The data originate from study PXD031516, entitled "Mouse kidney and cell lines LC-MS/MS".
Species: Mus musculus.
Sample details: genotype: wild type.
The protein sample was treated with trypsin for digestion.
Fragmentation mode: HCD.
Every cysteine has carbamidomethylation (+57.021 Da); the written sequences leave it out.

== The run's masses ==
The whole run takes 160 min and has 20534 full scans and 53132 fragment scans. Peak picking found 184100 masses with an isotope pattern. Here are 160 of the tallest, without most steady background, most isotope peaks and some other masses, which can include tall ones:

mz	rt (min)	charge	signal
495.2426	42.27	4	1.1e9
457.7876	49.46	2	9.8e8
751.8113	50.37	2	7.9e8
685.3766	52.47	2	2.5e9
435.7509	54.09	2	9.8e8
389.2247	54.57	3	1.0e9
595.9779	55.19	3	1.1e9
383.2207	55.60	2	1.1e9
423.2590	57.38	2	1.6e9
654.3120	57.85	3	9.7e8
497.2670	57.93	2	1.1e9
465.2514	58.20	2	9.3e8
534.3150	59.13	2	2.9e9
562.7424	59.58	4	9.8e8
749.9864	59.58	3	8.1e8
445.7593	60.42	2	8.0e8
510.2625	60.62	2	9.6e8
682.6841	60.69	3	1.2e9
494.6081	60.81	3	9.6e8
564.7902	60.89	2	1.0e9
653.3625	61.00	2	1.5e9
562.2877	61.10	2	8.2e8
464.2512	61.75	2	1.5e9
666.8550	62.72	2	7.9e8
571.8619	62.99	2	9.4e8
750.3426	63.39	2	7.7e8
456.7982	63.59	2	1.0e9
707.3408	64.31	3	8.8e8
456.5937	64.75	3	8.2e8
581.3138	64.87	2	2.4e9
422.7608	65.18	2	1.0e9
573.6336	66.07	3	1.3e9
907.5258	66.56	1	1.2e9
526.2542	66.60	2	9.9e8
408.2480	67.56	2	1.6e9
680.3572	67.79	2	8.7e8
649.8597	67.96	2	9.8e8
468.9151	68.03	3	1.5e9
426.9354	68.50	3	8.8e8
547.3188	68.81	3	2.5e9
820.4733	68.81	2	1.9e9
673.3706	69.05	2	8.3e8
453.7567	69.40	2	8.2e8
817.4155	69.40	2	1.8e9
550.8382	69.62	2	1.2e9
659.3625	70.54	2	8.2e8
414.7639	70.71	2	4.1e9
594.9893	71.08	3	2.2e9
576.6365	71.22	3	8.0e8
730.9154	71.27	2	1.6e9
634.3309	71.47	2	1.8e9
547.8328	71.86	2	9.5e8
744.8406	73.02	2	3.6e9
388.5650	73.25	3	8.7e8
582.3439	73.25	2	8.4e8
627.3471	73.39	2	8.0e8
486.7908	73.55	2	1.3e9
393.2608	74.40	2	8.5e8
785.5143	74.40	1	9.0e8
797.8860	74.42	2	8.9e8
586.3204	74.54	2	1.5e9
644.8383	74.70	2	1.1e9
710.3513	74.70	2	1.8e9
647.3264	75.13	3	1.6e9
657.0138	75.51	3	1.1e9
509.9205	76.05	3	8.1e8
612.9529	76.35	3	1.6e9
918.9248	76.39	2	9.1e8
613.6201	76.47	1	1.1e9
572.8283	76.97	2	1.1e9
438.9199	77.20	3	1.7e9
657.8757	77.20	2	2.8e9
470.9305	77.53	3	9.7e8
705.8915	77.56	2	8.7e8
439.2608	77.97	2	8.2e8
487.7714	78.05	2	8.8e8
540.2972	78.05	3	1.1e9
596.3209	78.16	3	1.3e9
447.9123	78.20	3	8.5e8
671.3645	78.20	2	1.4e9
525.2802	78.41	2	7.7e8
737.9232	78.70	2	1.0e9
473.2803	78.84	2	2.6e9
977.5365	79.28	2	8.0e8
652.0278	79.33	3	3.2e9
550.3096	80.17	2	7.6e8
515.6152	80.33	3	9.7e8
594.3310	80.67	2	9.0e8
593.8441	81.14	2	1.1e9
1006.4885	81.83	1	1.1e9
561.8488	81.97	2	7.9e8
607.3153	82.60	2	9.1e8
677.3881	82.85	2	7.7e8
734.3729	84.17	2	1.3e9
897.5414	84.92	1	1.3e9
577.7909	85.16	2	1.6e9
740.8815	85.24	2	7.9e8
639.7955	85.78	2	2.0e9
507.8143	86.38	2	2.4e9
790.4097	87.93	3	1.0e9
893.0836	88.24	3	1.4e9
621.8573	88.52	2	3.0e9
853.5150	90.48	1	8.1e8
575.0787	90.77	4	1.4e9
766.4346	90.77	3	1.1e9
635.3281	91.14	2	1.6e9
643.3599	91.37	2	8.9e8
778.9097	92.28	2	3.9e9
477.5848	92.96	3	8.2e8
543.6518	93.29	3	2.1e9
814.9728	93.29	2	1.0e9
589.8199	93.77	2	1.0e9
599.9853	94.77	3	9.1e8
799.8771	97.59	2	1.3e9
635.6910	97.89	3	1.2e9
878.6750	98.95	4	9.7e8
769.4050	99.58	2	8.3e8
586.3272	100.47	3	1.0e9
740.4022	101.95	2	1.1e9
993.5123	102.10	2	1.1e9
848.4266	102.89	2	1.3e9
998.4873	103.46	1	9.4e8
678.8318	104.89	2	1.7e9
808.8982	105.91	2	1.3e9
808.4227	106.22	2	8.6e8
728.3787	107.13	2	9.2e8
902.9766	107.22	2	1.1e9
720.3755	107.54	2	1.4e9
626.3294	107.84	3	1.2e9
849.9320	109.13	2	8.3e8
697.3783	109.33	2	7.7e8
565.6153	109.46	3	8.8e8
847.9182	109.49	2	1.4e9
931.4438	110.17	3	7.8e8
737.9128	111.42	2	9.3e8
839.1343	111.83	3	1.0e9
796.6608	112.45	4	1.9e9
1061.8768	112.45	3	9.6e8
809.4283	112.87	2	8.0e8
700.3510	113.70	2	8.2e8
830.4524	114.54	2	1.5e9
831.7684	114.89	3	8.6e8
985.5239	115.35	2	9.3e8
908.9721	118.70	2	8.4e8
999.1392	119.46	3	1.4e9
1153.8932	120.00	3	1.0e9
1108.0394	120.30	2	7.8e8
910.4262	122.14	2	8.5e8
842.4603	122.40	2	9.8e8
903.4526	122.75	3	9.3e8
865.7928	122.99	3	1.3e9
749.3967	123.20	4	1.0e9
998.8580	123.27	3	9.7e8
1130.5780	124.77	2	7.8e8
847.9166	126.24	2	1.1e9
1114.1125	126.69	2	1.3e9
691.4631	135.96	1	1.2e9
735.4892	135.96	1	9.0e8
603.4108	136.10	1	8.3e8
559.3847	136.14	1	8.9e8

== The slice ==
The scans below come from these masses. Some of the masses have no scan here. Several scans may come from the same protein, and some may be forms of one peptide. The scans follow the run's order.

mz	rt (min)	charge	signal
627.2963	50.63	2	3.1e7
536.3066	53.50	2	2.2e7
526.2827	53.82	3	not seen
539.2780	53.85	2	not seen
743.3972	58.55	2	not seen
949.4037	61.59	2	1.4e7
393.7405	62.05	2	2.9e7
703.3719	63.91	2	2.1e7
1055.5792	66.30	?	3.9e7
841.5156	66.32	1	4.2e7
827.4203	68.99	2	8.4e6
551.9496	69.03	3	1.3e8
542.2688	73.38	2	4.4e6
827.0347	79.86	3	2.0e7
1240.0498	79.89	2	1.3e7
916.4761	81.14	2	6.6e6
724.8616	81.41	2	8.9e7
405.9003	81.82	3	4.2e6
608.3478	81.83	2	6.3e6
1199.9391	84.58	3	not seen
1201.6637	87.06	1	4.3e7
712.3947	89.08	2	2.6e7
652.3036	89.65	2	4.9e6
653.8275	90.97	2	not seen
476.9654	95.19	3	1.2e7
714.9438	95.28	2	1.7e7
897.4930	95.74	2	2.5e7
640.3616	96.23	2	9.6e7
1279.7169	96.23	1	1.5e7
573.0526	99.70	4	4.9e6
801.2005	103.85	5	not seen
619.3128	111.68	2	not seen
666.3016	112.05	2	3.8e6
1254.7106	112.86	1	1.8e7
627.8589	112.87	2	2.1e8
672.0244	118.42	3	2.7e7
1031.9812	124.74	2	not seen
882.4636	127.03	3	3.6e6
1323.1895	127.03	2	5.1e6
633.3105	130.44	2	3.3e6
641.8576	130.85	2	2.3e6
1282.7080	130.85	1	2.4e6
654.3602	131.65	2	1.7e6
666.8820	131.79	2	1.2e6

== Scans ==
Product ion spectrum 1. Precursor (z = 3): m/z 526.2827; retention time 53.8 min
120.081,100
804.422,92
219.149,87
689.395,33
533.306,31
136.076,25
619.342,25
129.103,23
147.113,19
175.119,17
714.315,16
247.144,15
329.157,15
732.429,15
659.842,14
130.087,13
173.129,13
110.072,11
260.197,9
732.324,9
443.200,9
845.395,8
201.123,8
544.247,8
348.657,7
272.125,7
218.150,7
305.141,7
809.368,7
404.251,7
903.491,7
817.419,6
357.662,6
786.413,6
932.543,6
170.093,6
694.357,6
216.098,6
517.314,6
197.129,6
Rank 1: RGN[Deamidated]NTTSLLSQSVAK
Match confidence: 85%
Could also be: RGNN[Deamidated]TTSLLSQSVAK, probability 5%
Localization is not certain.
Interpreted peaks for the first candidate: 129.103 = y1-H2O | 130.087 = y1-NH3 | 147.113 = y1 | 201.123 = y2-NH3 | 218.150 = y2 | 329.157 = b3 | 357.662 = b7-H2O++ | 404.251 = y4 | 443.200 = b4 | 544.247 = b5 | 619.342 = y6 | 714.315 = b7-H2O | 732.324 = b7 | 732.429 = y7 | 932.543 = y9

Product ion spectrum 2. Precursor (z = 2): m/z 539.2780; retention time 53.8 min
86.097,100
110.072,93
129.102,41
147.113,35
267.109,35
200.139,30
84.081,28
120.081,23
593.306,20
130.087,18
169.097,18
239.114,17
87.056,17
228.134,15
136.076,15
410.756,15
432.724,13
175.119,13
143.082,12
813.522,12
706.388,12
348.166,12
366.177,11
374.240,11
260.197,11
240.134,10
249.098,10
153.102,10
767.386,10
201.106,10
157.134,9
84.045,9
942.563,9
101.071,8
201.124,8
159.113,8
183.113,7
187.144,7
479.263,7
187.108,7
Rank 1: AAAPGLVCYR
Match confidence: 80%
Could also be: none close
Interpreted peaks: 86.097 = imm L/I | 136.076 = imm Y | 143.082 = b2 | 175.119 = y1 | 240.134 = internal-AAP | 432.724 = y7++ | 767.386 = y6

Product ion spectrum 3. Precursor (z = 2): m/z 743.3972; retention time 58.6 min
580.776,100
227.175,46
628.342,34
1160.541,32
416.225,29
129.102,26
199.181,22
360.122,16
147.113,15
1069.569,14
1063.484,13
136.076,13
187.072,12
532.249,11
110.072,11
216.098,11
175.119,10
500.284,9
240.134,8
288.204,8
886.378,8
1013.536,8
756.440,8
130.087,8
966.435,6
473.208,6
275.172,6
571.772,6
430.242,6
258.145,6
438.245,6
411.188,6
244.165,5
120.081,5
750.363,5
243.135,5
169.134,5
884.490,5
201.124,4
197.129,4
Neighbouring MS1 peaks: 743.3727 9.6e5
Rank 1: ILVPPTDTSGTEQK
Match confidence: 99%
Could also be: none close
Interpreted peaks: 129.102 = y1-H2O | 130.087 = y1-NH3 | 147.113 = y1 | 169.134 = internal-VP-CO | 197.129 = internal-VP | 199.181 = a2 | 227.175 = b2 | 258.145 = y2-NH3 | 275.172 = y2 | 411.188 = internal-PPTD | 532.249 = y10++ | 571.772 = y11-H2O++ | 580.776 = y11++ | 750.363 = y7 | 966.435 = y9 | 1063.484 = y10 | 1160.541 = y11

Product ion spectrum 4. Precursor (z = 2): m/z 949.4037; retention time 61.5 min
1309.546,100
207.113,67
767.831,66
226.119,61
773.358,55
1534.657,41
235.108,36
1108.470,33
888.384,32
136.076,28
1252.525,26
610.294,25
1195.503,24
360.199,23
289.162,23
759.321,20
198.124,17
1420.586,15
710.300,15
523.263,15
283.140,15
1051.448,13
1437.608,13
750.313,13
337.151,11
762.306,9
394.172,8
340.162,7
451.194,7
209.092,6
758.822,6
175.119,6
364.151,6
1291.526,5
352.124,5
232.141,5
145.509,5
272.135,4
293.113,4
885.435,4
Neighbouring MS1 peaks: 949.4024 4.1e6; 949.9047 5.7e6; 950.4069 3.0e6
Rank 1: not identified

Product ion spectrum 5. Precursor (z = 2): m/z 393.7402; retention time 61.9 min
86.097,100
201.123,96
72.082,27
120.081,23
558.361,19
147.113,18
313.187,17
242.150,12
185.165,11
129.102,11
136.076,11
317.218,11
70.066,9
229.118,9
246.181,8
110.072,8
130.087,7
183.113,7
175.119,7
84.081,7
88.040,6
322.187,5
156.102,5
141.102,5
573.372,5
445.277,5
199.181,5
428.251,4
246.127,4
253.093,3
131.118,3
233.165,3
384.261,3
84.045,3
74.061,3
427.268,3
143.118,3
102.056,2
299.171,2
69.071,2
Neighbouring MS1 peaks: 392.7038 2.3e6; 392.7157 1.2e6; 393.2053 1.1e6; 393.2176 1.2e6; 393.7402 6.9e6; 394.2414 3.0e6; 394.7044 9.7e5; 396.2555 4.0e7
Rank 1: DILQAVK
Match confidence: 99%
Could also be: none close
Interpreted peaks: 72.082 = imm V | 84.045 = imm Q-NH3 | 84.081 = imm K-NH3 | 86.097 = imm L/I | 88.040 = a1 | 129.102 = y1-H2O | 130.087 = y1-NH3 | 147.113 = y1 | 201.123 = a2 | 229.118 = b2 | 242.150 = internal-LQ | 246.181 = y2 | 299.171 = internal-QAV | 313.187 = internal-LQA | 317.218 = y3 | 427.268 = y4-H2O | 428.251 = y4-NH3 | 445.277 = y4 | 558.361 = y5

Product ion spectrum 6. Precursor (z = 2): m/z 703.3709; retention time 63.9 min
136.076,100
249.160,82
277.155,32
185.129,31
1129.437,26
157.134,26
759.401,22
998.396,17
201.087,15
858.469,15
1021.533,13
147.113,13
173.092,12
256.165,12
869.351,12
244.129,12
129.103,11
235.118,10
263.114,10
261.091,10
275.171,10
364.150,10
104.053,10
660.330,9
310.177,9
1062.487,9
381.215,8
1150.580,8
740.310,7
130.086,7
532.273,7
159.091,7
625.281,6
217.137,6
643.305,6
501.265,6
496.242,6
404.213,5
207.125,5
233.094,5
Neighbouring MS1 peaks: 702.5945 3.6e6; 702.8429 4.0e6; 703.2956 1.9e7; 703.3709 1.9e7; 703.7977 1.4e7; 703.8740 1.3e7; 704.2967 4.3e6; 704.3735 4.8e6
Rank 1: ALAEYVVQQEGAK
Match confidence: 99%
Could also be: none close
Interpreted peaks: 129.103 = y1-H2O | 130.086 = y1-NH3 | 136.076 = imm Y | 147.113 = y1 | 157.134 = a2 | 173.092 = internal-AE-CO | 185.129 = b2 | 201.087 = internal-AE | 256.165 = b3 | 275.171 = y3 | 364.150 = internal-AEY | 404.213 = y4 | 532.273 = y5 | 643.305 = y6-NH3 | 660.330 = y6 | 759.401 = y7 | 858.469 = y8 | 1021.533 = y9 | 1150.580 = y10
Probable co-eluting peptide: YLMEEDEDAYK, 2+, precursor 703.30. Ions: 277.155 = b2 | 310.177 = y2 | 381.215 = y3 | 496.242 = y4 | 625.281 = y5 | 740.310 = y6 | 869.351 = y7 | 998.396 = y8 | 1129.437 = y9

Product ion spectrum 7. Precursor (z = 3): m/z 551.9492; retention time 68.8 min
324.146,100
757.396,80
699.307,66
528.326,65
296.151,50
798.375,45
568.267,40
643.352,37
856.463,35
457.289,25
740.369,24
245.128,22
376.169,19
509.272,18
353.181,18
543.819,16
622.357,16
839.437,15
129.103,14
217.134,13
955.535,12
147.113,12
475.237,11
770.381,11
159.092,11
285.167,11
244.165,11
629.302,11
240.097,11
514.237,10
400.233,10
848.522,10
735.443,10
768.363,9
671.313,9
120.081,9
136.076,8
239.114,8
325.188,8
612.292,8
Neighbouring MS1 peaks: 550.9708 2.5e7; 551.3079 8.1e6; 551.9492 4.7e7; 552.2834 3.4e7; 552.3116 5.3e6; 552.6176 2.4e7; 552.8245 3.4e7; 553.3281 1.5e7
Rank 1: HWPFMVVNDAGRPK
Match confidence: 99%
Could also be: none close
Interpreted peaks: 120.081 = imm F | 129.103 = y1-H2O | 147.113 = y1 | 159.092 = imm W | 217.134 = internal-PF-CO | 244.165 = y2 | 245.128 = internal-PF | 285.167 = internal-AGR | 296.151 = a2 | 324.146 = b2 | 376.169 = internal-PFM | 457.289 = y4 | 475.237 = internal-PFMV | 528.326 = y5 | 568.267 = b4 | 643.352 = y6 | 671.313 = a5 | 699.307 = b5 | 740.369 = y7-NH3 | 757.396 = y7 | 770.381 = a6 | 798.375 = b6 | 839.437 = y8-NH3 | 856.463 = y8 | 955.535 = y9

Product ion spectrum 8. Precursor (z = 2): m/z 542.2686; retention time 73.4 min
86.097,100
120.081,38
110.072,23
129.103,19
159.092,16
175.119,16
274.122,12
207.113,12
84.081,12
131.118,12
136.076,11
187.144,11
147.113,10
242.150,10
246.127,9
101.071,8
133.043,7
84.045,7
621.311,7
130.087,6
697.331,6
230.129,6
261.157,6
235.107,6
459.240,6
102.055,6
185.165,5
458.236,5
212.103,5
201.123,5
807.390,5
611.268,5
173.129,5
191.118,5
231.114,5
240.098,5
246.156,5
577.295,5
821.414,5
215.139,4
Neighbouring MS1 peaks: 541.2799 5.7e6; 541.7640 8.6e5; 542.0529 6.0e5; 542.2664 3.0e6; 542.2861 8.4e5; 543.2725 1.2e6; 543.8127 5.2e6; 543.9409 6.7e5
Rank 1: ICIYSWNK
Match confidence: 99%
Could also be: none close
Interpreted peaks: 84.081 = imm K-NH3 | 86.097 = imm L/I | 129.103 = y1-H2O | 130.087 = y1-NH3 | 133.043 = imm C(cam) | 136.076 = imm Y | 147.113 = y1 | 159.092 = imm W | 246.127 = a2 | 261.157 = y2 | 274.122 = b2 | 697.331 = y5

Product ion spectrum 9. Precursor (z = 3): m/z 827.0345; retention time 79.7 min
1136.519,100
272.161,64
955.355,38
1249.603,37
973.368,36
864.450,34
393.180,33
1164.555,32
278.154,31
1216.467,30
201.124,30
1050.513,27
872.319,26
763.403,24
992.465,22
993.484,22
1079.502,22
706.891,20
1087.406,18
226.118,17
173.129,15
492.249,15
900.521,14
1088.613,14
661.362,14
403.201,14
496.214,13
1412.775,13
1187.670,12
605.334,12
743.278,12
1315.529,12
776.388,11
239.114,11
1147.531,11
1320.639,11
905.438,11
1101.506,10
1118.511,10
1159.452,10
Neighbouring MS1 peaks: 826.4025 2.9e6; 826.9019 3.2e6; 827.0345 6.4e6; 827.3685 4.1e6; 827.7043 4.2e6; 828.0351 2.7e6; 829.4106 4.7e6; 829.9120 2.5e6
Rank 1: HTQESCETWGVNGETGTLVDMK
Match confidence: 99%
Could also be: none close
Interpreted peaks: 239.114 = b2 | 278.154 = y2 | 393.180 = y3 | 492.249 = y4 | 496.214 = b4 | 605.334 = y5 | 743.278 = b6 | 763.403 = y7 | 864.450 = y8 | 872.319 = b7 | 955.355 = b8-H2O | 973.368 = b8 | 993.484 = y9 | 1050.513 = y10 | 1147.531 = y11-NH3 | 1159.452 = b9 | 1164.555 = y11 | 1216.467 = b10 | 1315.529 = b11 | 1320.639 = y13
Probable co-eluting peptide: SLAMLGSSEDNTALSR, 2+, precursor 826.40. Ions: 201.124 = b2 | 272.161 = b3 | 403.201 = b4 | 661.362 = y6 | 776.388 = y7 | 905.438 = y8 | 992.465 = y9 | 1079.502 = y10 | 1136.519 = y11 | 1249.603 = y12

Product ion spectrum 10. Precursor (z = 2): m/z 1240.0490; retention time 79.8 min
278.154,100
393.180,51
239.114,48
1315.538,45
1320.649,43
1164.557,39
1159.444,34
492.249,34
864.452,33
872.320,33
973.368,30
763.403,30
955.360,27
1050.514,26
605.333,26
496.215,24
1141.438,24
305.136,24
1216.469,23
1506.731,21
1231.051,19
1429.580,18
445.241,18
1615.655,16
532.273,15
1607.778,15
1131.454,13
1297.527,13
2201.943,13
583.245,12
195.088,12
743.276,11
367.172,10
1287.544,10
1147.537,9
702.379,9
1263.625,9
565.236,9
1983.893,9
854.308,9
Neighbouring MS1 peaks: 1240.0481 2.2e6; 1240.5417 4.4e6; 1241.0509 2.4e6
The same neutral mass as scan 9, at another charge and at about the same time. Shared peaks include scan 9's y3, y4, y5, y7, y8, y10, y11 and y13.
Rank 1: HTQESCETWGVNGETGTLVDMK
Match confidence: 99%
Could also be: none close
Interpreted peaks: 239.114 = b2 | 278.154 = y2 | 367.172 = b3 | 393.180 = y3 | 492.249 = y4 | 496.215 = b4 | 565.236 = b5-H2O | 583.245 = b5 | 605.333 = y5 | 743.276 = b6 | 763.403 = y7 | 854.308 = b7-H2O | 864.452 = y8 | 872.320 = b7 | 955.360 = b8-H2O | 973.368 = b8 | 1050.514 = y10 | 1131.454 = a9 | 1141.438 = b9-H2O | 1147.537 = y11-NH3 | 1159.444 = b9 | 1164.557 = y11 | 1216.469 = b10 | 1231.051 = precursor-H2O++ | 1263.625 = y12 | 1287.544 = a11 | 1297.527 = b11-H2O | 1315.538 = b11 | 1320.649 = y13 | 1429.580 = b12 | 1506.731 = y14 | 1607.778 = y15 | 1615.655 = b14 | 1983.893 = y18 | 2201.943 = b20

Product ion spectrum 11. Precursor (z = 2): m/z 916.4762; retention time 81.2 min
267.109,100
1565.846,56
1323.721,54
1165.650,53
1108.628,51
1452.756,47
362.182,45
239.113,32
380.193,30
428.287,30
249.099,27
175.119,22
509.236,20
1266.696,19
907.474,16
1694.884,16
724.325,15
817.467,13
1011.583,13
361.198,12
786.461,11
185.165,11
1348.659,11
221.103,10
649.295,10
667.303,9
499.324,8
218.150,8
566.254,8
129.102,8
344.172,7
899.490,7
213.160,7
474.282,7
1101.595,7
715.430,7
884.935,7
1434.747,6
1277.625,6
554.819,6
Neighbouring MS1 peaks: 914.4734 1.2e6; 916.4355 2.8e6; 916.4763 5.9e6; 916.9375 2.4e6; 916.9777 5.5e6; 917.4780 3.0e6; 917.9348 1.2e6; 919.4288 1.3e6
Rank 1: HEIEGTGPPQAQLLWR
Match confidence: 99%
Could also be: none close
Interpreted peaks: 175.119 = y1 | 239.113 = a2 | 249.099 = b2-H2O | 267.109 = b2 | 344.172 = y2-NH3 | 361.198 = y2 | 362.182 = b3-H2O | 380.193 = b3 | 474.282 = y3 | 509.236 = b4 | 554.819 = y9++ | 566.254 = b5 | 649.295 = b6-H2O | 667.303 = b6 | 715.430 = y5 | 724.325 = b7 | 786.461 = y6 | 907.474 = precursor-H2O++ | 1011.583 = y8 | 1108.628 = y9 | 1165.650 = y10 | 1266.696 = y11 | 1323.721 = y12 | 1434.747 = y13-H2O | 1452.756 = y13 | 1565.846 = y14 | 1694.884 = y15

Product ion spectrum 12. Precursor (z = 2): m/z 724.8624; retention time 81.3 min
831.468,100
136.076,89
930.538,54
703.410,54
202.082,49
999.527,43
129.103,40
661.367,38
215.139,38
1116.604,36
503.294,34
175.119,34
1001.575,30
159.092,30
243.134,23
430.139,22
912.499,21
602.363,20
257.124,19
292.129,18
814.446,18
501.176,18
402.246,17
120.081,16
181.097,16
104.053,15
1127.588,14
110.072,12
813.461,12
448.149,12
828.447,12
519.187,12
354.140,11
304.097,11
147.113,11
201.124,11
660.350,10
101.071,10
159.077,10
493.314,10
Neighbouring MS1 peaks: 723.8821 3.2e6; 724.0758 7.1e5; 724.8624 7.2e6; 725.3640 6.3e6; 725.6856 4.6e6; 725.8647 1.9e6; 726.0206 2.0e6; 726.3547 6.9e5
Rank 1: SGGMDAVQTVTGGLR
Match confidence: 99%
Could also be: none close
Interpreted peaks: 101.071 = imm Q | 104.053 = imm M | 159.077 = internal-TG | 175.119 = y1 | 201.124 = internal-TV | 202.082 = b3 | 304.097 = internal-GMD | 402.246 = y4 | 430.139 = b5-H2O | 448.149 = b5 | 501.176 = b6-H2O | 503.294 = y5 | 519.187 = b6 | 602.363 = y6 | 703.410 = y7 | 813.461 = y8-H2O | 814.446 = y8-NH3 | 831.468 = y8 | 930.538 = y9 | 1001.575 = y10 | 1116.604 = y11

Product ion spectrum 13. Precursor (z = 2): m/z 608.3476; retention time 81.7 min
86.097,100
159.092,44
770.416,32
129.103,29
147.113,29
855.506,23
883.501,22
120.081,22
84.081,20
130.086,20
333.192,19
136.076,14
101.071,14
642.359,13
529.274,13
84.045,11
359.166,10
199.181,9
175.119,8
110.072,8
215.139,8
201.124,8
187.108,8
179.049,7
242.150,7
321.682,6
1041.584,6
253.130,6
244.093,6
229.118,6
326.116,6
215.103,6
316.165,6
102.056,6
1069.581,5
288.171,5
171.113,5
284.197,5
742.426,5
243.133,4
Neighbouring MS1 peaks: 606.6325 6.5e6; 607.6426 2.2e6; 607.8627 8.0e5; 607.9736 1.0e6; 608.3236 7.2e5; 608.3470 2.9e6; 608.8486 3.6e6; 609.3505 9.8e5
Rank 1: RSDGLLQLWK
Match confidence: 99%
Could also be: none close
Interpreted peaks: 84.045 = imm Q-NH3 | 84.081 = imm K-NH3 | 86.097 = imm L/I | 101.071 = imm Q | 129.103 = y1-H2O | 130.086 = y1-NH3 | 147.113 = y1 | 159.092 = imm W | 171.113 = internal-GL | 242.150 = internal-LQ | 284.197 = internal-GLL | 316.165 = y2-NH3 | 321.682 = b6++ | 333.192 = y2 | 359.166 = b3 | 529.274 = b5 | 642.359 = b6 | 742.426 = a7 | 770.416 = b7 | 855.506 = a8 | 883.501 = b8 | 1041.584 = y9-H2O | 1069.581 = b9

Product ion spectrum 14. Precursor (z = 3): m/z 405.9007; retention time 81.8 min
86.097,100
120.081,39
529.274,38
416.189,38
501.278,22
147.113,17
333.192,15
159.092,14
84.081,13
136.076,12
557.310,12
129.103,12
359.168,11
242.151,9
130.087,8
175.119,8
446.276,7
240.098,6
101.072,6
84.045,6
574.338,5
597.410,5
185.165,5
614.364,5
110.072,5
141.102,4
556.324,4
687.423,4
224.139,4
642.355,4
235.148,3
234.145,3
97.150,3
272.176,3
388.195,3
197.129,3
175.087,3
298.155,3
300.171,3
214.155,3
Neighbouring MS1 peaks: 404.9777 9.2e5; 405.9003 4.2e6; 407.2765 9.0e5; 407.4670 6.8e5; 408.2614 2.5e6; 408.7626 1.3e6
The same neutral mass as scan 13, at another charge and at about the same time. Shared peaks include that scan's b3, b5, b6, y1 and y2.
Rank 1: RSDGLLQLWK
Match confidence: 99%
Could also be: none close
Interpreted peaks: 84.045 = imm Q-NH3 | 84.081 = imm K-NH3 | 86.097 = imm L/I | 101.072 = imm Q | 129.103 = y1-H2O | 130.087 = y1-NH3 | 147.113 = y1 | 159.092 = imm W | 214.155 = internal-LQ-CO | 242.151 = internal-LQ | 272.176 = internal-LW-CO | 300.171 = internal-LW | 333.192 = y2 | 359.168 = b3 | 388.195 = a4 | 416.189 = b4 | 446.276 = y3 | 501.278 = a5 | 529.274 = b5 | 556.324 = y4-H2O | 557.310 = y4-NH3 | 574.338 = y4 | 614.364 = a6 | 642.355 = b6 | 687.423 = y5

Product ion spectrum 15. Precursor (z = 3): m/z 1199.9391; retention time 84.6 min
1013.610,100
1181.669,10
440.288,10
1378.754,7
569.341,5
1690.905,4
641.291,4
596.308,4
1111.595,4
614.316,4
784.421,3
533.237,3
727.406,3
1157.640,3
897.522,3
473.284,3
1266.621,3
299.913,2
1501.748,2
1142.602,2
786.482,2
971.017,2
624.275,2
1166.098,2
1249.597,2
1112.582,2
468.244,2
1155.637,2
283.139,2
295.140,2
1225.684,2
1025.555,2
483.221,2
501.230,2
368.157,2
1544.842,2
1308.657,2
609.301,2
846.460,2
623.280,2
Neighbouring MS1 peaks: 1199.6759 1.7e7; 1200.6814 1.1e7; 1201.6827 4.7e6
Rank 1: QLQQQQQQQQPGQGTAEPSQPSGPTVASLEPPVK picked at isotope +1
Match confidence: 60%
Could also be: none close
Interpreted peaks: 440.288 = y4 | 609.301 = b5-NH3 | 1166.098 = y24++ | 1249.597 = b10-NH3 | 1266.621 = b10 | 1378.754 = y14 | 1690.905 = y17

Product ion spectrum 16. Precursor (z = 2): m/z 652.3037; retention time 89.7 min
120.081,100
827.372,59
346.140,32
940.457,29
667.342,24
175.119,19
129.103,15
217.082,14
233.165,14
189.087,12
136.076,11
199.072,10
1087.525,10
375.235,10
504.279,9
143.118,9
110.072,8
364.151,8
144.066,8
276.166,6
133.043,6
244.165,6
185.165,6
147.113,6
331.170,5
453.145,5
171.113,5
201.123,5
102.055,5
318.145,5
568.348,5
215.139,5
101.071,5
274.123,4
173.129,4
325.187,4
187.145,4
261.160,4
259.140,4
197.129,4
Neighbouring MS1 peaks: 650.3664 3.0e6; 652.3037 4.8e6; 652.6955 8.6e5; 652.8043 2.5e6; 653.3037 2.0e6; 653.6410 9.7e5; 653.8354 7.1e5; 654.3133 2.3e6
Rank 1: DTFLCYEVTR
Match confidence: 99%
Could also be: none close
Interpreted peaks: 102.055 = imm E | 120.081 = imm F | 133.043 = imm C(cam) | 136.076 = imm Y | 173.129 = internal-VT-CO | 175.119 = y1 | 189.087 = a2 | 199.072 = b2-H2O | 201.123 = internal-VT | 217.082 = b2 | 233.165 = internal-FL-CO | 259.140 = y2-NH3 | 261.160 = internal-FL | 274.123 = internal-LC | 276.166 = y2 | 346.140 = b3-H2O | 364.151 = b3 | 375.235 = y3 | 453.145 = internal-CYE | 504.279 = y4 | 667.342 = y5 | 827.372 = y6 | 940.457 = y7 | 1087.525 = y8

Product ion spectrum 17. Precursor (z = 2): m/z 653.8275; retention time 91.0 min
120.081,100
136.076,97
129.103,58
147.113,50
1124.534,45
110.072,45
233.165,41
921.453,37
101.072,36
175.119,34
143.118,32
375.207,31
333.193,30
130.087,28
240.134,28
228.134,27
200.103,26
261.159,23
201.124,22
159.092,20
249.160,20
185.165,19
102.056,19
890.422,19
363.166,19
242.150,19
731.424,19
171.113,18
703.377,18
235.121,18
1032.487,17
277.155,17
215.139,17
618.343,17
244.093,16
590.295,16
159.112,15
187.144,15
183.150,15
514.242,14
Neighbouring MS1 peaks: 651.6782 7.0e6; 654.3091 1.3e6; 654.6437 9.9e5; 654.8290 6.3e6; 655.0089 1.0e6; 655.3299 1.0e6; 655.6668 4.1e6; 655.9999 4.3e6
Rank 1: KEKEEASTEQK
Match confidence: 60%
Could also be: KCISVQEEWK, probability 10%
Different peptides fit this precursor.
Interpreted peaks for the first candidate: 101.072 = imm Q | 102.056 = imm E | 129.103 = y1-H2O | 130.087 = y1-NH3 | 147.113 = y1 | 240.134 = b2-H2O | 1032.487 = b9

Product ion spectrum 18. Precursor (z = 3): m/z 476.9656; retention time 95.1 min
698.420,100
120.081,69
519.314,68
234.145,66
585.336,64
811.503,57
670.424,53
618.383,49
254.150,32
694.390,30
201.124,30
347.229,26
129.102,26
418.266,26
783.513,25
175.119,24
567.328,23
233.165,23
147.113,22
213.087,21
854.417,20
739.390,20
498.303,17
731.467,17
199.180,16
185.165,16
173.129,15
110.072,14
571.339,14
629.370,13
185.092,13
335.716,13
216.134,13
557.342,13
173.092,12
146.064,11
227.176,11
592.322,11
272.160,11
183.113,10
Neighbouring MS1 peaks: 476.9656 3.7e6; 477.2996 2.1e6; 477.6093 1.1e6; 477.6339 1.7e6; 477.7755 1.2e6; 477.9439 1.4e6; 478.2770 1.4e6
Rank 1: IRVESLLVTAISK
Match confidence: 99%
Could also be: none close
Interpreted peaks: 129.102 = y1-H2O | 147.113 = y1 | 173.092 = internal-TA | 199.180 = internal-LL-CO | 201.124 = y4-NH3++ | 216.134 = y2-H2O | 227.176 = internal-LL | 234.145 = y2 | 254.150 = internal-VTA-H2O | 272.160 = internal-VTA | 347.229 = y3 | 418.266 = y4 | 498.303 = b4 | 519.314 = y5 | 557.342 = a5 | 567.328 = b5-H2O | 585.336 = b5 | 618.383 = y6 | 670.424 = a6 | 698.420 = b6 | 731.467 = y7 | 783.513 = a7 | 811.503 = b7

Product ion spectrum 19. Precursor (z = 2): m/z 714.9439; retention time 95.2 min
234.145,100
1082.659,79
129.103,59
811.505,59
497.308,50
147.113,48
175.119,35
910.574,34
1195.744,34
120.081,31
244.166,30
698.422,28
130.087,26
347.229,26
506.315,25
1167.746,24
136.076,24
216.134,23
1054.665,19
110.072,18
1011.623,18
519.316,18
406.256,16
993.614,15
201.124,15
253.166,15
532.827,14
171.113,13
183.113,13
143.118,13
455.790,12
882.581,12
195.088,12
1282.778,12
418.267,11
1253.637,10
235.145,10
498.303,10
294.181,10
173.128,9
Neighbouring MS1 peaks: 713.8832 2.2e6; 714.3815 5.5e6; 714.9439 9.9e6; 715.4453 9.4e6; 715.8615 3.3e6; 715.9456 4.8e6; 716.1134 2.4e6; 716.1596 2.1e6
Same neutral mass as scan 18, at another charge and at about the same time. The peaks in common include that scan's b4, b6, b7, y1, y2, y3, y4 and y5.
Rank 1: IRVESLLVTAISK
Match confidence: 99%
Could also be: none close
Interpreted peaks: 129.103 = y1-H2O | 130.087 = y1-NH3 | 147.113 = y1 | 173.128 = internal-SL-CO | 183.113 = internal-SL-H2O | 201.124 = internal-SL | 216.134 = y2-H2O | 234.145 = y2 | 235.145 = y2 13C | 253.166 = b2-NH3 | 347.229 = y3 | 406.256 = b7++ | 418.267 = y4 | 455.790 = b8++ | 497.308 = b9-H2O++ | 498.303 = b4 | 506.315 = b9++ | 519.316 = y5 | 532.827 = b10-H2O++ | 698.422 = b6 | 811.505 = b7 | 882.581 = a8 | 910.574 = b8 | 993.614 = b9-H2O | 1011.623 = b9 | 1054.665 = a10 | 1082.659 = b10 | 1167.746 = a11 | 1195.744 = b11 | 1282.778 = b12

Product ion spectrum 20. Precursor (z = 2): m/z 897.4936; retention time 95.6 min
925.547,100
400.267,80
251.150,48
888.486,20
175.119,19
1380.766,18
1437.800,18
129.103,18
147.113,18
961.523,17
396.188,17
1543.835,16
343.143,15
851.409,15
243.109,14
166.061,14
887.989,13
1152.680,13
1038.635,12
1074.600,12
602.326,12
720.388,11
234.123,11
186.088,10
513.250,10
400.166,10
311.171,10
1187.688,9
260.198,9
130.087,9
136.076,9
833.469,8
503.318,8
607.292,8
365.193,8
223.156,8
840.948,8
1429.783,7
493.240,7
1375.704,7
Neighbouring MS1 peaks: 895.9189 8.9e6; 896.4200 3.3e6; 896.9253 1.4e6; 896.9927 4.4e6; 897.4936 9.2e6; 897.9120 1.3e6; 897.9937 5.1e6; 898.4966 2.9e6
Rank 1: LHNNQLISELEGSVIK
Match confidence: 99%
Could also be: none close
Interpreted peaks: 129.103 = y1-H2O | 130.087 = y1-NH3 | 147.113 = y1 | 223.156 = a2 | 251.150 = b2 | 260.198 = y2 | 365.193 = b3 | 503.318 = y5 | 607.292 = b5 | 720.388 = b6 | 833.469 = b7 | 840.948 = y15++ | 888.486 = precursor-H2O++ | 961.523 = y9 | 1074.600 = y10 | 1187.688 = y11 | 1429.783 = y13 | 1543.835 = y14

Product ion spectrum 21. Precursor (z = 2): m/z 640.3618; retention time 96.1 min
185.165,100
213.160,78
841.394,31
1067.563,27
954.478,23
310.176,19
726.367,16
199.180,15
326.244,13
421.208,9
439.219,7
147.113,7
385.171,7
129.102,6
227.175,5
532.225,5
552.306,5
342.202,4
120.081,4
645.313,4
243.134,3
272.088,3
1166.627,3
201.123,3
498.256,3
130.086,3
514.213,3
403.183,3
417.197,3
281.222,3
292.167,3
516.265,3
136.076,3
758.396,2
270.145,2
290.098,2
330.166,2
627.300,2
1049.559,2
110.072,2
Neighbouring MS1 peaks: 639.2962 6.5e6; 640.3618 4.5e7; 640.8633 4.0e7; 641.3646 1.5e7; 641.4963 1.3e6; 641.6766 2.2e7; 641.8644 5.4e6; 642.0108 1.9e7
Rank 1: IVLLDSSLEYK
Match confidence: 99%
Could also be: none close
Interpreted peaks: 129.102 = y1-H2O | 130.086 = y1-NH3 | 136.076 = imm Y | 147.113 = y1 | 185.165 = a2 | 199.180 = internal-LL-CO | 201.123 = internal-SL | 213.160 = b2 | 227.175 = internal-LL | 243.134 = internal-LE | 272.088 = internal-DSS-H2O | 290.098 = internal-DSS | 292.167 = y2-H2O | 310.176 = y2 | 326.244 = b3 | 330.166 = internal-SLE | 342.202 = internal-LLD | 403.183 = internal-LDSS | 417.197 = internal-SSLE | 421.208 = y3-H2O | 439.219 = y3 | 552.306 = y4 | 726.367 = y6 | 841.394 = y7 | 954.478 = y8 | 1049.559 = y9-H2O | 1067.563 = y9 | 1166.627 = y10

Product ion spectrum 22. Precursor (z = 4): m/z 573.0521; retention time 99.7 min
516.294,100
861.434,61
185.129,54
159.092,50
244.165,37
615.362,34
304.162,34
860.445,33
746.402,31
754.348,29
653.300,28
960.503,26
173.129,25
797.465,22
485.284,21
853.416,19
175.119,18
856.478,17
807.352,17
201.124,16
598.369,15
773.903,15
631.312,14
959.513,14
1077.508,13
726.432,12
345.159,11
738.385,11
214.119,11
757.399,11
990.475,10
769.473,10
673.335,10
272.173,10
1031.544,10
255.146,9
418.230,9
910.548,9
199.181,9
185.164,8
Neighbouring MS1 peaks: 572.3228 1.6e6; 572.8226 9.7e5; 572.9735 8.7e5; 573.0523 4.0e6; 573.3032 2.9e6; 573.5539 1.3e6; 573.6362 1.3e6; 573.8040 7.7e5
Rank 1: LSLQDSVATLALSHVTPHDER
Match confidence: 99%
Could also be: none close
Interpreted peaks: 173.129 = a2 | 175.119 = y1 | 201.124 = b2 | 304.162 = y2 | 631.312 = y11++ | 653.300 = y5 | 738.385 = y13++ | 754.348 = y6 | 773.903 = y14++ | 853.416 = y7 | 990.475 = y8 | 1077.508 = y9

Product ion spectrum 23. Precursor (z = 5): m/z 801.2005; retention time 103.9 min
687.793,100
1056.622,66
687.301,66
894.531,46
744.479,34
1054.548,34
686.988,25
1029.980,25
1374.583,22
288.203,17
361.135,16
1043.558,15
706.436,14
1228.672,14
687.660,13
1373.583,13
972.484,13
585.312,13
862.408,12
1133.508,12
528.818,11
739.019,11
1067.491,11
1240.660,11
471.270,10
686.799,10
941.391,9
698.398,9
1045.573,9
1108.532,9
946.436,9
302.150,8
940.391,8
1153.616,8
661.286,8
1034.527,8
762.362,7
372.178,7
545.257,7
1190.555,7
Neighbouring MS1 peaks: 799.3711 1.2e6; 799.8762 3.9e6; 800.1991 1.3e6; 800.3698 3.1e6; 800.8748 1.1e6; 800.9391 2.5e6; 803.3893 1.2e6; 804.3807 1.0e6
Rank 1: SSHNPMEHPIRPCSSILDVGSSVTAVSVCPVLNPAQR picked at isotope +3
Match confidence: 90%
Could also be: none close
Interpreted peaks: 471.270 = y4 | 585.312 = y5 | 686.988 = b18+++ | 698.398 = y6 | 739.019 = b20+++ | 1029.980 = b18++ | 1054.548 = y9 | 1153.616 = y10 | 1240.660 = y11

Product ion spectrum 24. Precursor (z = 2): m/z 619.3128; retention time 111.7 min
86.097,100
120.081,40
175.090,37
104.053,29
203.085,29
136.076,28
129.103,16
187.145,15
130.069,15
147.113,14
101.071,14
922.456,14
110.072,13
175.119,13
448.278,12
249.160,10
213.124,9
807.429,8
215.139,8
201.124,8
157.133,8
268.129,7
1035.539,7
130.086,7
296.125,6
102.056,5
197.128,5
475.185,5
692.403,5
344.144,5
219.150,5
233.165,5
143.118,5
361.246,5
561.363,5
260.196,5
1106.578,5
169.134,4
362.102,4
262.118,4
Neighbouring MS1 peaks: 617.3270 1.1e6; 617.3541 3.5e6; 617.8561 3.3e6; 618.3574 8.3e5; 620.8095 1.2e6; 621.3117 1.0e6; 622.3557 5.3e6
Rank 1: MALDDMISTLK
Match confidence: 99%
Could also be: none close
Interpreted peaks: 86.097 = imm L/I | 104.053 = imm M | 129.103 = y1-H2O | 130.086 = y1-NH3 | 147.113 = y1 | 175.090 = a2 | 187.145 = internal-TL-CO | 197.128 = internal-TL-H2O | 201.124 = internal-IS | 203.085 = b2 | 215.139 = internal-TL | 260.196 = y2 | 344.144 = internal-LDD | 361.246 = y3 | 362.102 = internal-DDM | 448.278 = y4 | 475.185 = internal-LDDM | 561.363 = y5 | 692.403 = y6 | 807.429 = y7 | 922.456 = y8 | 1035.539 = y9 | 1106.578 = y10

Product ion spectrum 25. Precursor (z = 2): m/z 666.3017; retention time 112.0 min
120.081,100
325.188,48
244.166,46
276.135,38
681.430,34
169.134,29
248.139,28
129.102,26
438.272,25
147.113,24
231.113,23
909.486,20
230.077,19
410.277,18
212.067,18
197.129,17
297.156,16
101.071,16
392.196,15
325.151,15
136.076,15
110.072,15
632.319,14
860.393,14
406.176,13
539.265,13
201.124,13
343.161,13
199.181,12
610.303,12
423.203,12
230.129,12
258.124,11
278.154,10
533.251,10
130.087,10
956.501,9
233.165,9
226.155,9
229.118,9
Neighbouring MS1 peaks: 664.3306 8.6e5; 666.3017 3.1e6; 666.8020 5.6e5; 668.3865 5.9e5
Rank 1: [Formyl]-NSLESYAFNMK
Match confidence: 90%
Could also be: none close
Interpreted peaks: 120.081 = imm F | 129.102 = y1-H2O | 130.087 = y1-NH3 | 136.076 = imm Y | 147.113 = y1 | 212.067 = b2-H2O | 230.077 = b2 | 278.154 = y2 | 325.151 = b3-H2O | 343.161 = b3 | 392.196 = y3 | 539.265 = y4 | 610.303 = y5 | 860.393 = y7

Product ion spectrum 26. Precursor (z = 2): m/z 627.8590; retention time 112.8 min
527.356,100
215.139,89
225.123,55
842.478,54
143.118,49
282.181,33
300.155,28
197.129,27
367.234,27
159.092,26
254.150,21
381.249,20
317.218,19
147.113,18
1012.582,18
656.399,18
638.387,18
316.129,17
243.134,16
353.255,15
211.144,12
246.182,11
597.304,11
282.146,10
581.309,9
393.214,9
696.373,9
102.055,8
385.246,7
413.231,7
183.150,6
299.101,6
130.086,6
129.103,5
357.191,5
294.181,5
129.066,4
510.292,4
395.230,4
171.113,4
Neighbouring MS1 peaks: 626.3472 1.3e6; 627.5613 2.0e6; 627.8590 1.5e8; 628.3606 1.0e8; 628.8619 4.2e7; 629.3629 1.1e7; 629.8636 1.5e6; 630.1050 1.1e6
Rank 1: ELGIWEPLAVK
Match confidence: 99%
Could also be: none close
Interpreted peaks: 102.055 = a1 | 129.103 = y1-H2O | 130.086 = y1-NH3 | 143.118 = internal-LG-CO | 147.113 = y1 | 159.092 = imm W | 171.113 = internal-LG | 183.150 = internal-PL-CO | 211.144 = internal-PL | 215.139 = a2 | 225.123 = b2-H2O | 243.134 = b2 | 246.182 = y2 | 282.146 = b3-H2O | 282.181 = internal-PLA | 300.155 = b3 | 316.129 = internal-WE | 317.218 = y3 | 357.191 = internal-GIW | 381.249 = internal-PLAV | 395.230 = b4-H2O | 413.231 = y7-NH3++ | 527.356 = y5 | 581.309 = b5-H2O | 638.387 = y6-H2O | 656.399 = y6 | 842.478 = y7 | 1012.582 = y9

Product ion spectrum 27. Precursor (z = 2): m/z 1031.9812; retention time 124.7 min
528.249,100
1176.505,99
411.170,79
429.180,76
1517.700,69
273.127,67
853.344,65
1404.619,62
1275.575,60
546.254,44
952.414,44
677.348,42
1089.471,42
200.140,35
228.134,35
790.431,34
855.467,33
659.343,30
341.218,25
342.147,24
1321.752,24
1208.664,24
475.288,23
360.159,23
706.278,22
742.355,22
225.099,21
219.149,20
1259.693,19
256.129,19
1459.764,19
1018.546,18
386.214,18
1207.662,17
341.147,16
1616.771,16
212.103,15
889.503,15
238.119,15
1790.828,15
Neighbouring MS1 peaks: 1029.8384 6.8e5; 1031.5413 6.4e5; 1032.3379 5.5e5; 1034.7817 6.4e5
Rank 1: [Acetyl]-MVSSVLEVSHVFCCPNR
Match confidence: 99%
Could also be: none close
Interpreted peaks: 212.103 = internal-PN | 225.099 = internal-SH | 273.127 = b2 | 342.147 = b3-H2O | 360.159 = b3 | 386.214 = y3 | 429.180 = b4-H2O | 528.249 = b5-H2O | 546.254 = b5 | 659.343 = b6 | 706.278 = y5 | 853.344 = y6 | 952.414 = y7 | 1089.471 = y8 | 1176.505 = y9 | 1275.575 = y10 | 1404.619 = y11 | 1517.700 = b13 | 1616.771 = y13 | 1790.828 = y15
Probable co-eluting peptide: VFQTEAELQEVISDLQSK, 2+, precursor 1032.53. Ions: 475.288 = y4 | 677.348 = y6 | 790.431 = y7 | 889.503 = y8 | 1018.546 = y9 | 1459.764 = y13

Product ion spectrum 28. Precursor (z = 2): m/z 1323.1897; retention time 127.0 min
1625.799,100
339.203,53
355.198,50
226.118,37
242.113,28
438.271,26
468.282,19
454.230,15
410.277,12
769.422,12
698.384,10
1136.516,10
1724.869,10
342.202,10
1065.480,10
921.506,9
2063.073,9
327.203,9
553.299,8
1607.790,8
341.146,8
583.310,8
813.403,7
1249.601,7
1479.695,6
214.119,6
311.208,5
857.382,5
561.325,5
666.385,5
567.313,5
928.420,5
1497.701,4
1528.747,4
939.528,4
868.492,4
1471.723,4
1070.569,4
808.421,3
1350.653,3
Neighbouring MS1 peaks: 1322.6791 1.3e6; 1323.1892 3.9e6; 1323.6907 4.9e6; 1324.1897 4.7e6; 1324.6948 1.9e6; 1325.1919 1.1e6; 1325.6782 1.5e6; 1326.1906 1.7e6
Rank 1: [Formyl]-NVLLDPQLVPGGGASEMAVAHALTEK
Match confidence: 90%
Could also be: none close
Interpreted peaks: 214.119 = a2 | 226.118 = internal-PQ | 242.113 = b2 | 327.203 = a3 | 339.203 = internal-PQL | 341.146 = internal-DPQ | 342.202 = internal-LLD | 355.198 = b3 | 438.271 = internal-PQLV | 454.230 = internal-LDPQ | 468.282 = b4 | 561.325 = y5 | 583.310 = b5 | 698.384 = y6 | 769.422 = y7 | 808.421 = b7 | 813.403 = y17++ | 868.492 = y8 | 921.506 = b8 | 939.528 = y9 | 1070.569 = y10 | 1471.723 = y15 | 1528.747 = y16 | 1607.790 = y17-H2O | 1625.799 = y17 | 1724.869 = y18 | 2063.073 = y21

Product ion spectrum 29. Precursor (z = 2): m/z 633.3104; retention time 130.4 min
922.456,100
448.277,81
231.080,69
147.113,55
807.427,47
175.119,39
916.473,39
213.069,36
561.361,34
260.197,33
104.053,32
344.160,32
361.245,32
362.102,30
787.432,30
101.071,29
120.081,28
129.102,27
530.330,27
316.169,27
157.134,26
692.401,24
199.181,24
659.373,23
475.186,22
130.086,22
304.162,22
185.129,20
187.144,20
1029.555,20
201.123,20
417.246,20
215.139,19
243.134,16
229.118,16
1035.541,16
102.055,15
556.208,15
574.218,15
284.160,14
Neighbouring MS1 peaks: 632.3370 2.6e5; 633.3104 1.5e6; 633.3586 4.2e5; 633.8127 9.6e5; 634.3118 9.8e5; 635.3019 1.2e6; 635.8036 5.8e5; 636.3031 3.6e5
Relative to scan 24, the neutral mass is about 28.00 Da heavier. Shared peaks include that scan's y2, y3, y4, y5, y6, y7, y8 and y9. Shifted by that mass: that scan's b2 to 231.080.
Rank 1: [Formyl]-MALDDMISTLK
Match confidence: 85%
Could also be: none close
Interpreted peaks: 104.053 = imm M | 129.102 = y1-H2O | 130.086 = y1-NH3 | 147.113 = y1 | 157.134 = internal-AL-CO | 185.129 = internal-AL | 187.144 = internal-TL-CO | 201.123 = internal-IS | 213.069 = b2-H2O | 215.139 = internal-TL | 229.118 = internal-LD | 231.080 = b2 | 260.197 = y2 | 316.169 = a3 | 344.160 = b3 | 361.245 = y3 | 362.102 = internal-DDM | 448.277 = y4 | 475.186 = internal-LDDM | 556.208 = b5-H2O | 561.361 = y5 | 574.218 = b5 | 692.401 = y6 | 807.427 = y7 | 922.456 = y8 | 1035.541 = y9

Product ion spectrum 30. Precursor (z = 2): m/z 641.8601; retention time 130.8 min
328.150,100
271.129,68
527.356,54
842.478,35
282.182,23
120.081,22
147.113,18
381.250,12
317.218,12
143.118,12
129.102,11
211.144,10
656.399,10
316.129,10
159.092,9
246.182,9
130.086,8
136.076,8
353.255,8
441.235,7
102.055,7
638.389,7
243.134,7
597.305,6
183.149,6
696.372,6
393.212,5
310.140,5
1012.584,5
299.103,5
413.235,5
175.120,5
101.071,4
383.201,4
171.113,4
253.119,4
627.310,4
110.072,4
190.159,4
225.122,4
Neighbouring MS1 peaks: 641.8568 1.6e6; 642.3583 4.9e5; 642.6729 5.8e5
Compared with scan 26, the neutral mass is about 28.00 Da heavier. The peaks in common include scan 26's y1, y2, y3, y5, y6, y7 and y9. Shifted by that mass: scan 26's b2 to 271.129, b3 to 328.150.
Rank 1: [Formyl]-ELGIWEPLAVK
Match confidence: 85%
Could also be: none close
Interpreted peaks: 102.055 = imm E | 129.102 = y1-H2O | 130.086 = y1-NH3 | 143.118 = internal-LG-CO | 147.113 = y1 | 159.092 = imm W | 171.113 = internal-LG | 183.149 = internal-PL-CO | 211.144 = internal-PL | 243.134 = a2 | 246.182 = y2 | 253.119 = b2-H2O | 271.129 = b2 | 282.182 = internal-PLA | 310.140 = b3-H2O | 316.129 = internal-WE | 317.218 = y3 | 328.150 = b3 | 381.250 = internal-PLAV | 441.235 = b4 | 527.356 = y5 | 627.310 = b5 | 638.389 = y6-H2O | 656.399 = y6 | 842.478 = y7 | 1012.584 = y9

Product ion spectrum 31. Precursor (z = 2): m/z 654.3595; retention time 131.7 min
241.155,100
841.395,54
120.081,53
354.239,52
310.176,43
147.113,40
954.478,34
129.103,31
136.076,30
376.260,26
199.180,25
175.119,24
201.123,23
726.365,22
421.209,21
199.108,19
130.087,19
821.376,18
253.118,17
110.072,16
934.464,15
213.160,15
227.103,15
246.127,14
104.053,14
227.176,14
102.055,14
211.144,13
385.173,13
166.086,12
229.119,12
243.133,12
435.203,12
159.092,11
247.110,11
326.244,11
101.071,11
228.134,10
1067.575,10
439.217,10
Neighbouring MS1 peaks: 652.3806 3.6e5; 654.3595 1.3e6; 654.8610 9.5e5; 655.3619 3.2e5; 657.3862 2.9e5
Compared with scan 21, the neutral mass is about 28.00 Da heavier. Shared peaks include scan 21's y1, y2, y3, y6, y7 and y8. Moved by the same mass: scan 21's b2 to 241.155, b3 to 354.239.
Rank 1: [Formyl]-IVLLDSSLEYK
Match confidence: 85%
Could also be: none close
Interpreted peaks: 102.055 = imm E | 129.103 = y1-H2O | 130.087 = y1-NH3 | 136.076 = imm Y | 147.113 = y1 | 199.180 = internal-LL-CO | 201.123 = internal-SL | 213.160 = a2 | 227.176 = internal-LL | 229.119 = internal-LD | 241.155 = b2 | 243.133 = internal-LE | 310.176 = y2 | 326.244 = a3 | 354.239 = b3 | 421.209 = y3-H2O | 439.217 = y3 | 726.365 = y6 | 841.395 = y7 | 954.478 = y8

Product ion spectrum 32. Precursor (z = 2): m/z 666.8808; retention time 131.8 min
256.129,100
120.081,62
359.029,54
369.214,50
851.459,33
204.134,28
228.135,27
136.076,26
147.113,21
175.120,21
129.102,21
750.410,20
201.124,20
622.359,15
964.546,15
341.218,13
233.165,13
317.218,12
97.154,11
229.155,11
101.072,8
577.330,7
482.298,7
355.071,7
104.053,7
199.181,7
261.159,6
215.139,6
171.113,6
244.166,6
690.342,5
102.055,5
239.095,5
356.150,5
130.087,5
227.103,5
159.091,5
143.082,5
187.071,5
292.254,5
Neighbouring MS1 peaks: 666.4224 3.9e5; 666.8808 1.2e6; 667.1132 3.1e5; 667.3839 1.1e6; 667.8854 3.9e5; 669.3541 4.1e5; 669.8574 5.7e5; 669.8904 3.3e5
Rank 1: [Formyl]-NILLTGATGFLGK
Match confidence: 85%
Could also be: none close
Interpreted peaks: 120.081 = imm F | 129.102 = y1-H2O | 130.087 = y1-NH3 | 147.113 = y1 | 171.113 = internal-LG | 204.134 = y2 | 215.139 = internal-LT | 228.135 = a2 | 233.165 = internal-FL-CO | 256.129 = b2 | 261.159 = internal-FL | 317.218 = y3 | 341.218 = a3 | 369.214 = b3 | 482.298 = b4 | 622.359 = y6 | 750.410 = y8 | 851.459 = y9 | 964.546 = y10

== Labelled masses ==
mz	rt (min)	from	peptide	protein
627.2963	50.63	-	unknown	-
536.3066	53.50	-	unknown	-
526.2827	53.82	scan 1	RGN[Deamidated]NTTSLLSQSVAK (site uncertain)	Uqcrc2
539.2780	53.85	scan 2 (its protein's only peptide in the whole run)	AAAPGLVCYR (uncertain)	Tinf2, if the peptide is right (rests on one peptide)
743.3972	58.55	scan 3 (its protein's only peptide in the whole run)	ILVPPTDTSGTEQK	Rexo4 (rests on one peptide)
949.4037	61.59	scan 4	unknown	-
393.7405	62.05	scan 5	DILQAVK	Niban2
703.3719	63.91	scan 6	ALAEYVVQQEGAK	Far1
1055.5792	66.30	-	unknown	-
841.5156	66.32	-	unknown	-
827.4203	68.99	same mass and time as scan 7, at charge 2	HWPFMVVNDAGRPK	Hspa8
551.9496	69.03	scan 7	HWPFMVVNDAGRPK	Hspa8
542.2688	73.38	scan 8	ICIYSWNK	Elp2
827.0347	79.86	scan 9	HTQESCETWGVNGETGTLVDMK	Cct3
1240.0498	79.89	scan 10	HTQESCETWGVNGETGTLVDMK	Cct3
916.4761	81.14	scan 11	HEIEGTGPPQAQLLWR	Niban2
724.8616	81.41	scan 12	SGGMDAVQTVTGGLR	Ehd4
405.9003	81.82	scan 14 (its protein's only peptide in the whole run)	RSDGLLQLWK	Phlda1 (rests on one peptide)
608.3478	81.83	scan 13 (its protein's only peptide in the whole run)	RSDGLLQLWK	Phlda1 (rests on one peptide)
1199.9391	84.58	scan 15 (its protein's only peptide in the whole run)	QLQQQQQQQQPGQGTAEPSQPSGPTVASLEPPVK picked at isotope +1 (uncertain)	Phlda1, if the peptide is right (rests on one peptide)
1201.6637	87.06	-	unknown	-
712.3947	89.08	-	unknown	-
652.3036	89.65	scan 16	DTFLCYEVTR	Apobec3
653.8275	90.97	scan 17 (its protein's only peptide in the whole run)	KEKEEASTEQK (uncertain)	Slc2a2, if the peptide is right (rests on one peptide)
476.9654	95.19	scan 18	IRVESLLVTAISK	Dhx15
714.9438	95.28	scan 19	IRVESLLVTAISK	Dhx15
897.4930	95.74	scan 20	LHNNQLISELEGSVIK	Specc1
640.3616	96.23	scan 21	IVLLDSSLEYK	Cct3
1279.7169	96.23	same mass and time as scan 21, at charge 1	IVLLDSSLEYK	Cct3
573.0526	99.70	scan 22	LSLQDSVATLALSHVTPHDER	Mcam
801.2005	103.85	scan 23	SSHNPMEHPIRPCSSILDVGSSVTAVSVCPVLNPAQR picked at isotope +3	Elp2
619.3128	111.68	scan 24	MALDDMISTLK	Cct3
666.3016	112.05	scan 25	[Formyl]-NSLESYAFNMK	Hspa8
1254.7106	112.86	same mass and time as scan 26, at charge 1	ELGIWEPLAVK	Cct3
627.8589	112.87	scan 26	ELGIWEPLAVK	Cct3
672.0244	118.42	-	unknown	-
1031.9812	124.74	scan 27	[Acetyl]-MVSSVLEVSHVFCCPNR	Elp2
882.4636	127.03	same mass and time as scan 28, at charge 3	[Formyl]-NVLLDPQLVPGGGASEMAVAHALTEK	Cct3
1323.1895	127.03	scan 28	[Formyl]-NVLLDPQLVPGGGASEMAVAHALTEK	Cct3
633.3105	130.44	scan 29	[Formyl]-MALDDMISTLK	Cct3
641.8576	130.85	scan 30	[Formyl]-ELGIWEPLAVK	Cct3
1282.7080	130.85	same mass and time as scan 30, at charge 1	[Formyl]-ELGIWEPLAVK	Cct3
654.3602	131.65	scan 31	[Formyl]-IVLLDSSLEYK	Cct3
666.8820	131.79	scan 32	[Formyl]-NILLTGATGFLGK	Far1

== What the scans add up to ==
- Scans 5 and 11: 2 peptides of Protein Niban 2 (Niban2, Q8R1F1). These scans cover residues 46-61 and 548-554 of its 749 residues.
- Scans 6 and 32: 2 peptides of Fatty acyl-CoA reductase 1 (Far1, Q922J9). These scans cover residues 12-24 and 209-221 of its 515 residues.
- Scans 7 and 25: 2 peptides of Heat shock cognate 71 kDa protein (Hspa8, P63017). These scans cover residues 89-102 and 540-550 of its 646 residues.
- Scans 8, 23 and 27: 3 peptides of Elongator complex protein 2 (Elp2, Q91WG4). These scans cover residues 1-17, 701-737 and 749-756 of its 831 residues.
- Scans 9, 10, 21, 24, 26, 28, 29, 30 and 31: 5 peptides of T-complex protein 1 subunit gamma (Cct3, P80318). These scans cover residues 128-138, 238-248, 400-425 and 470-502 of its 545 residues.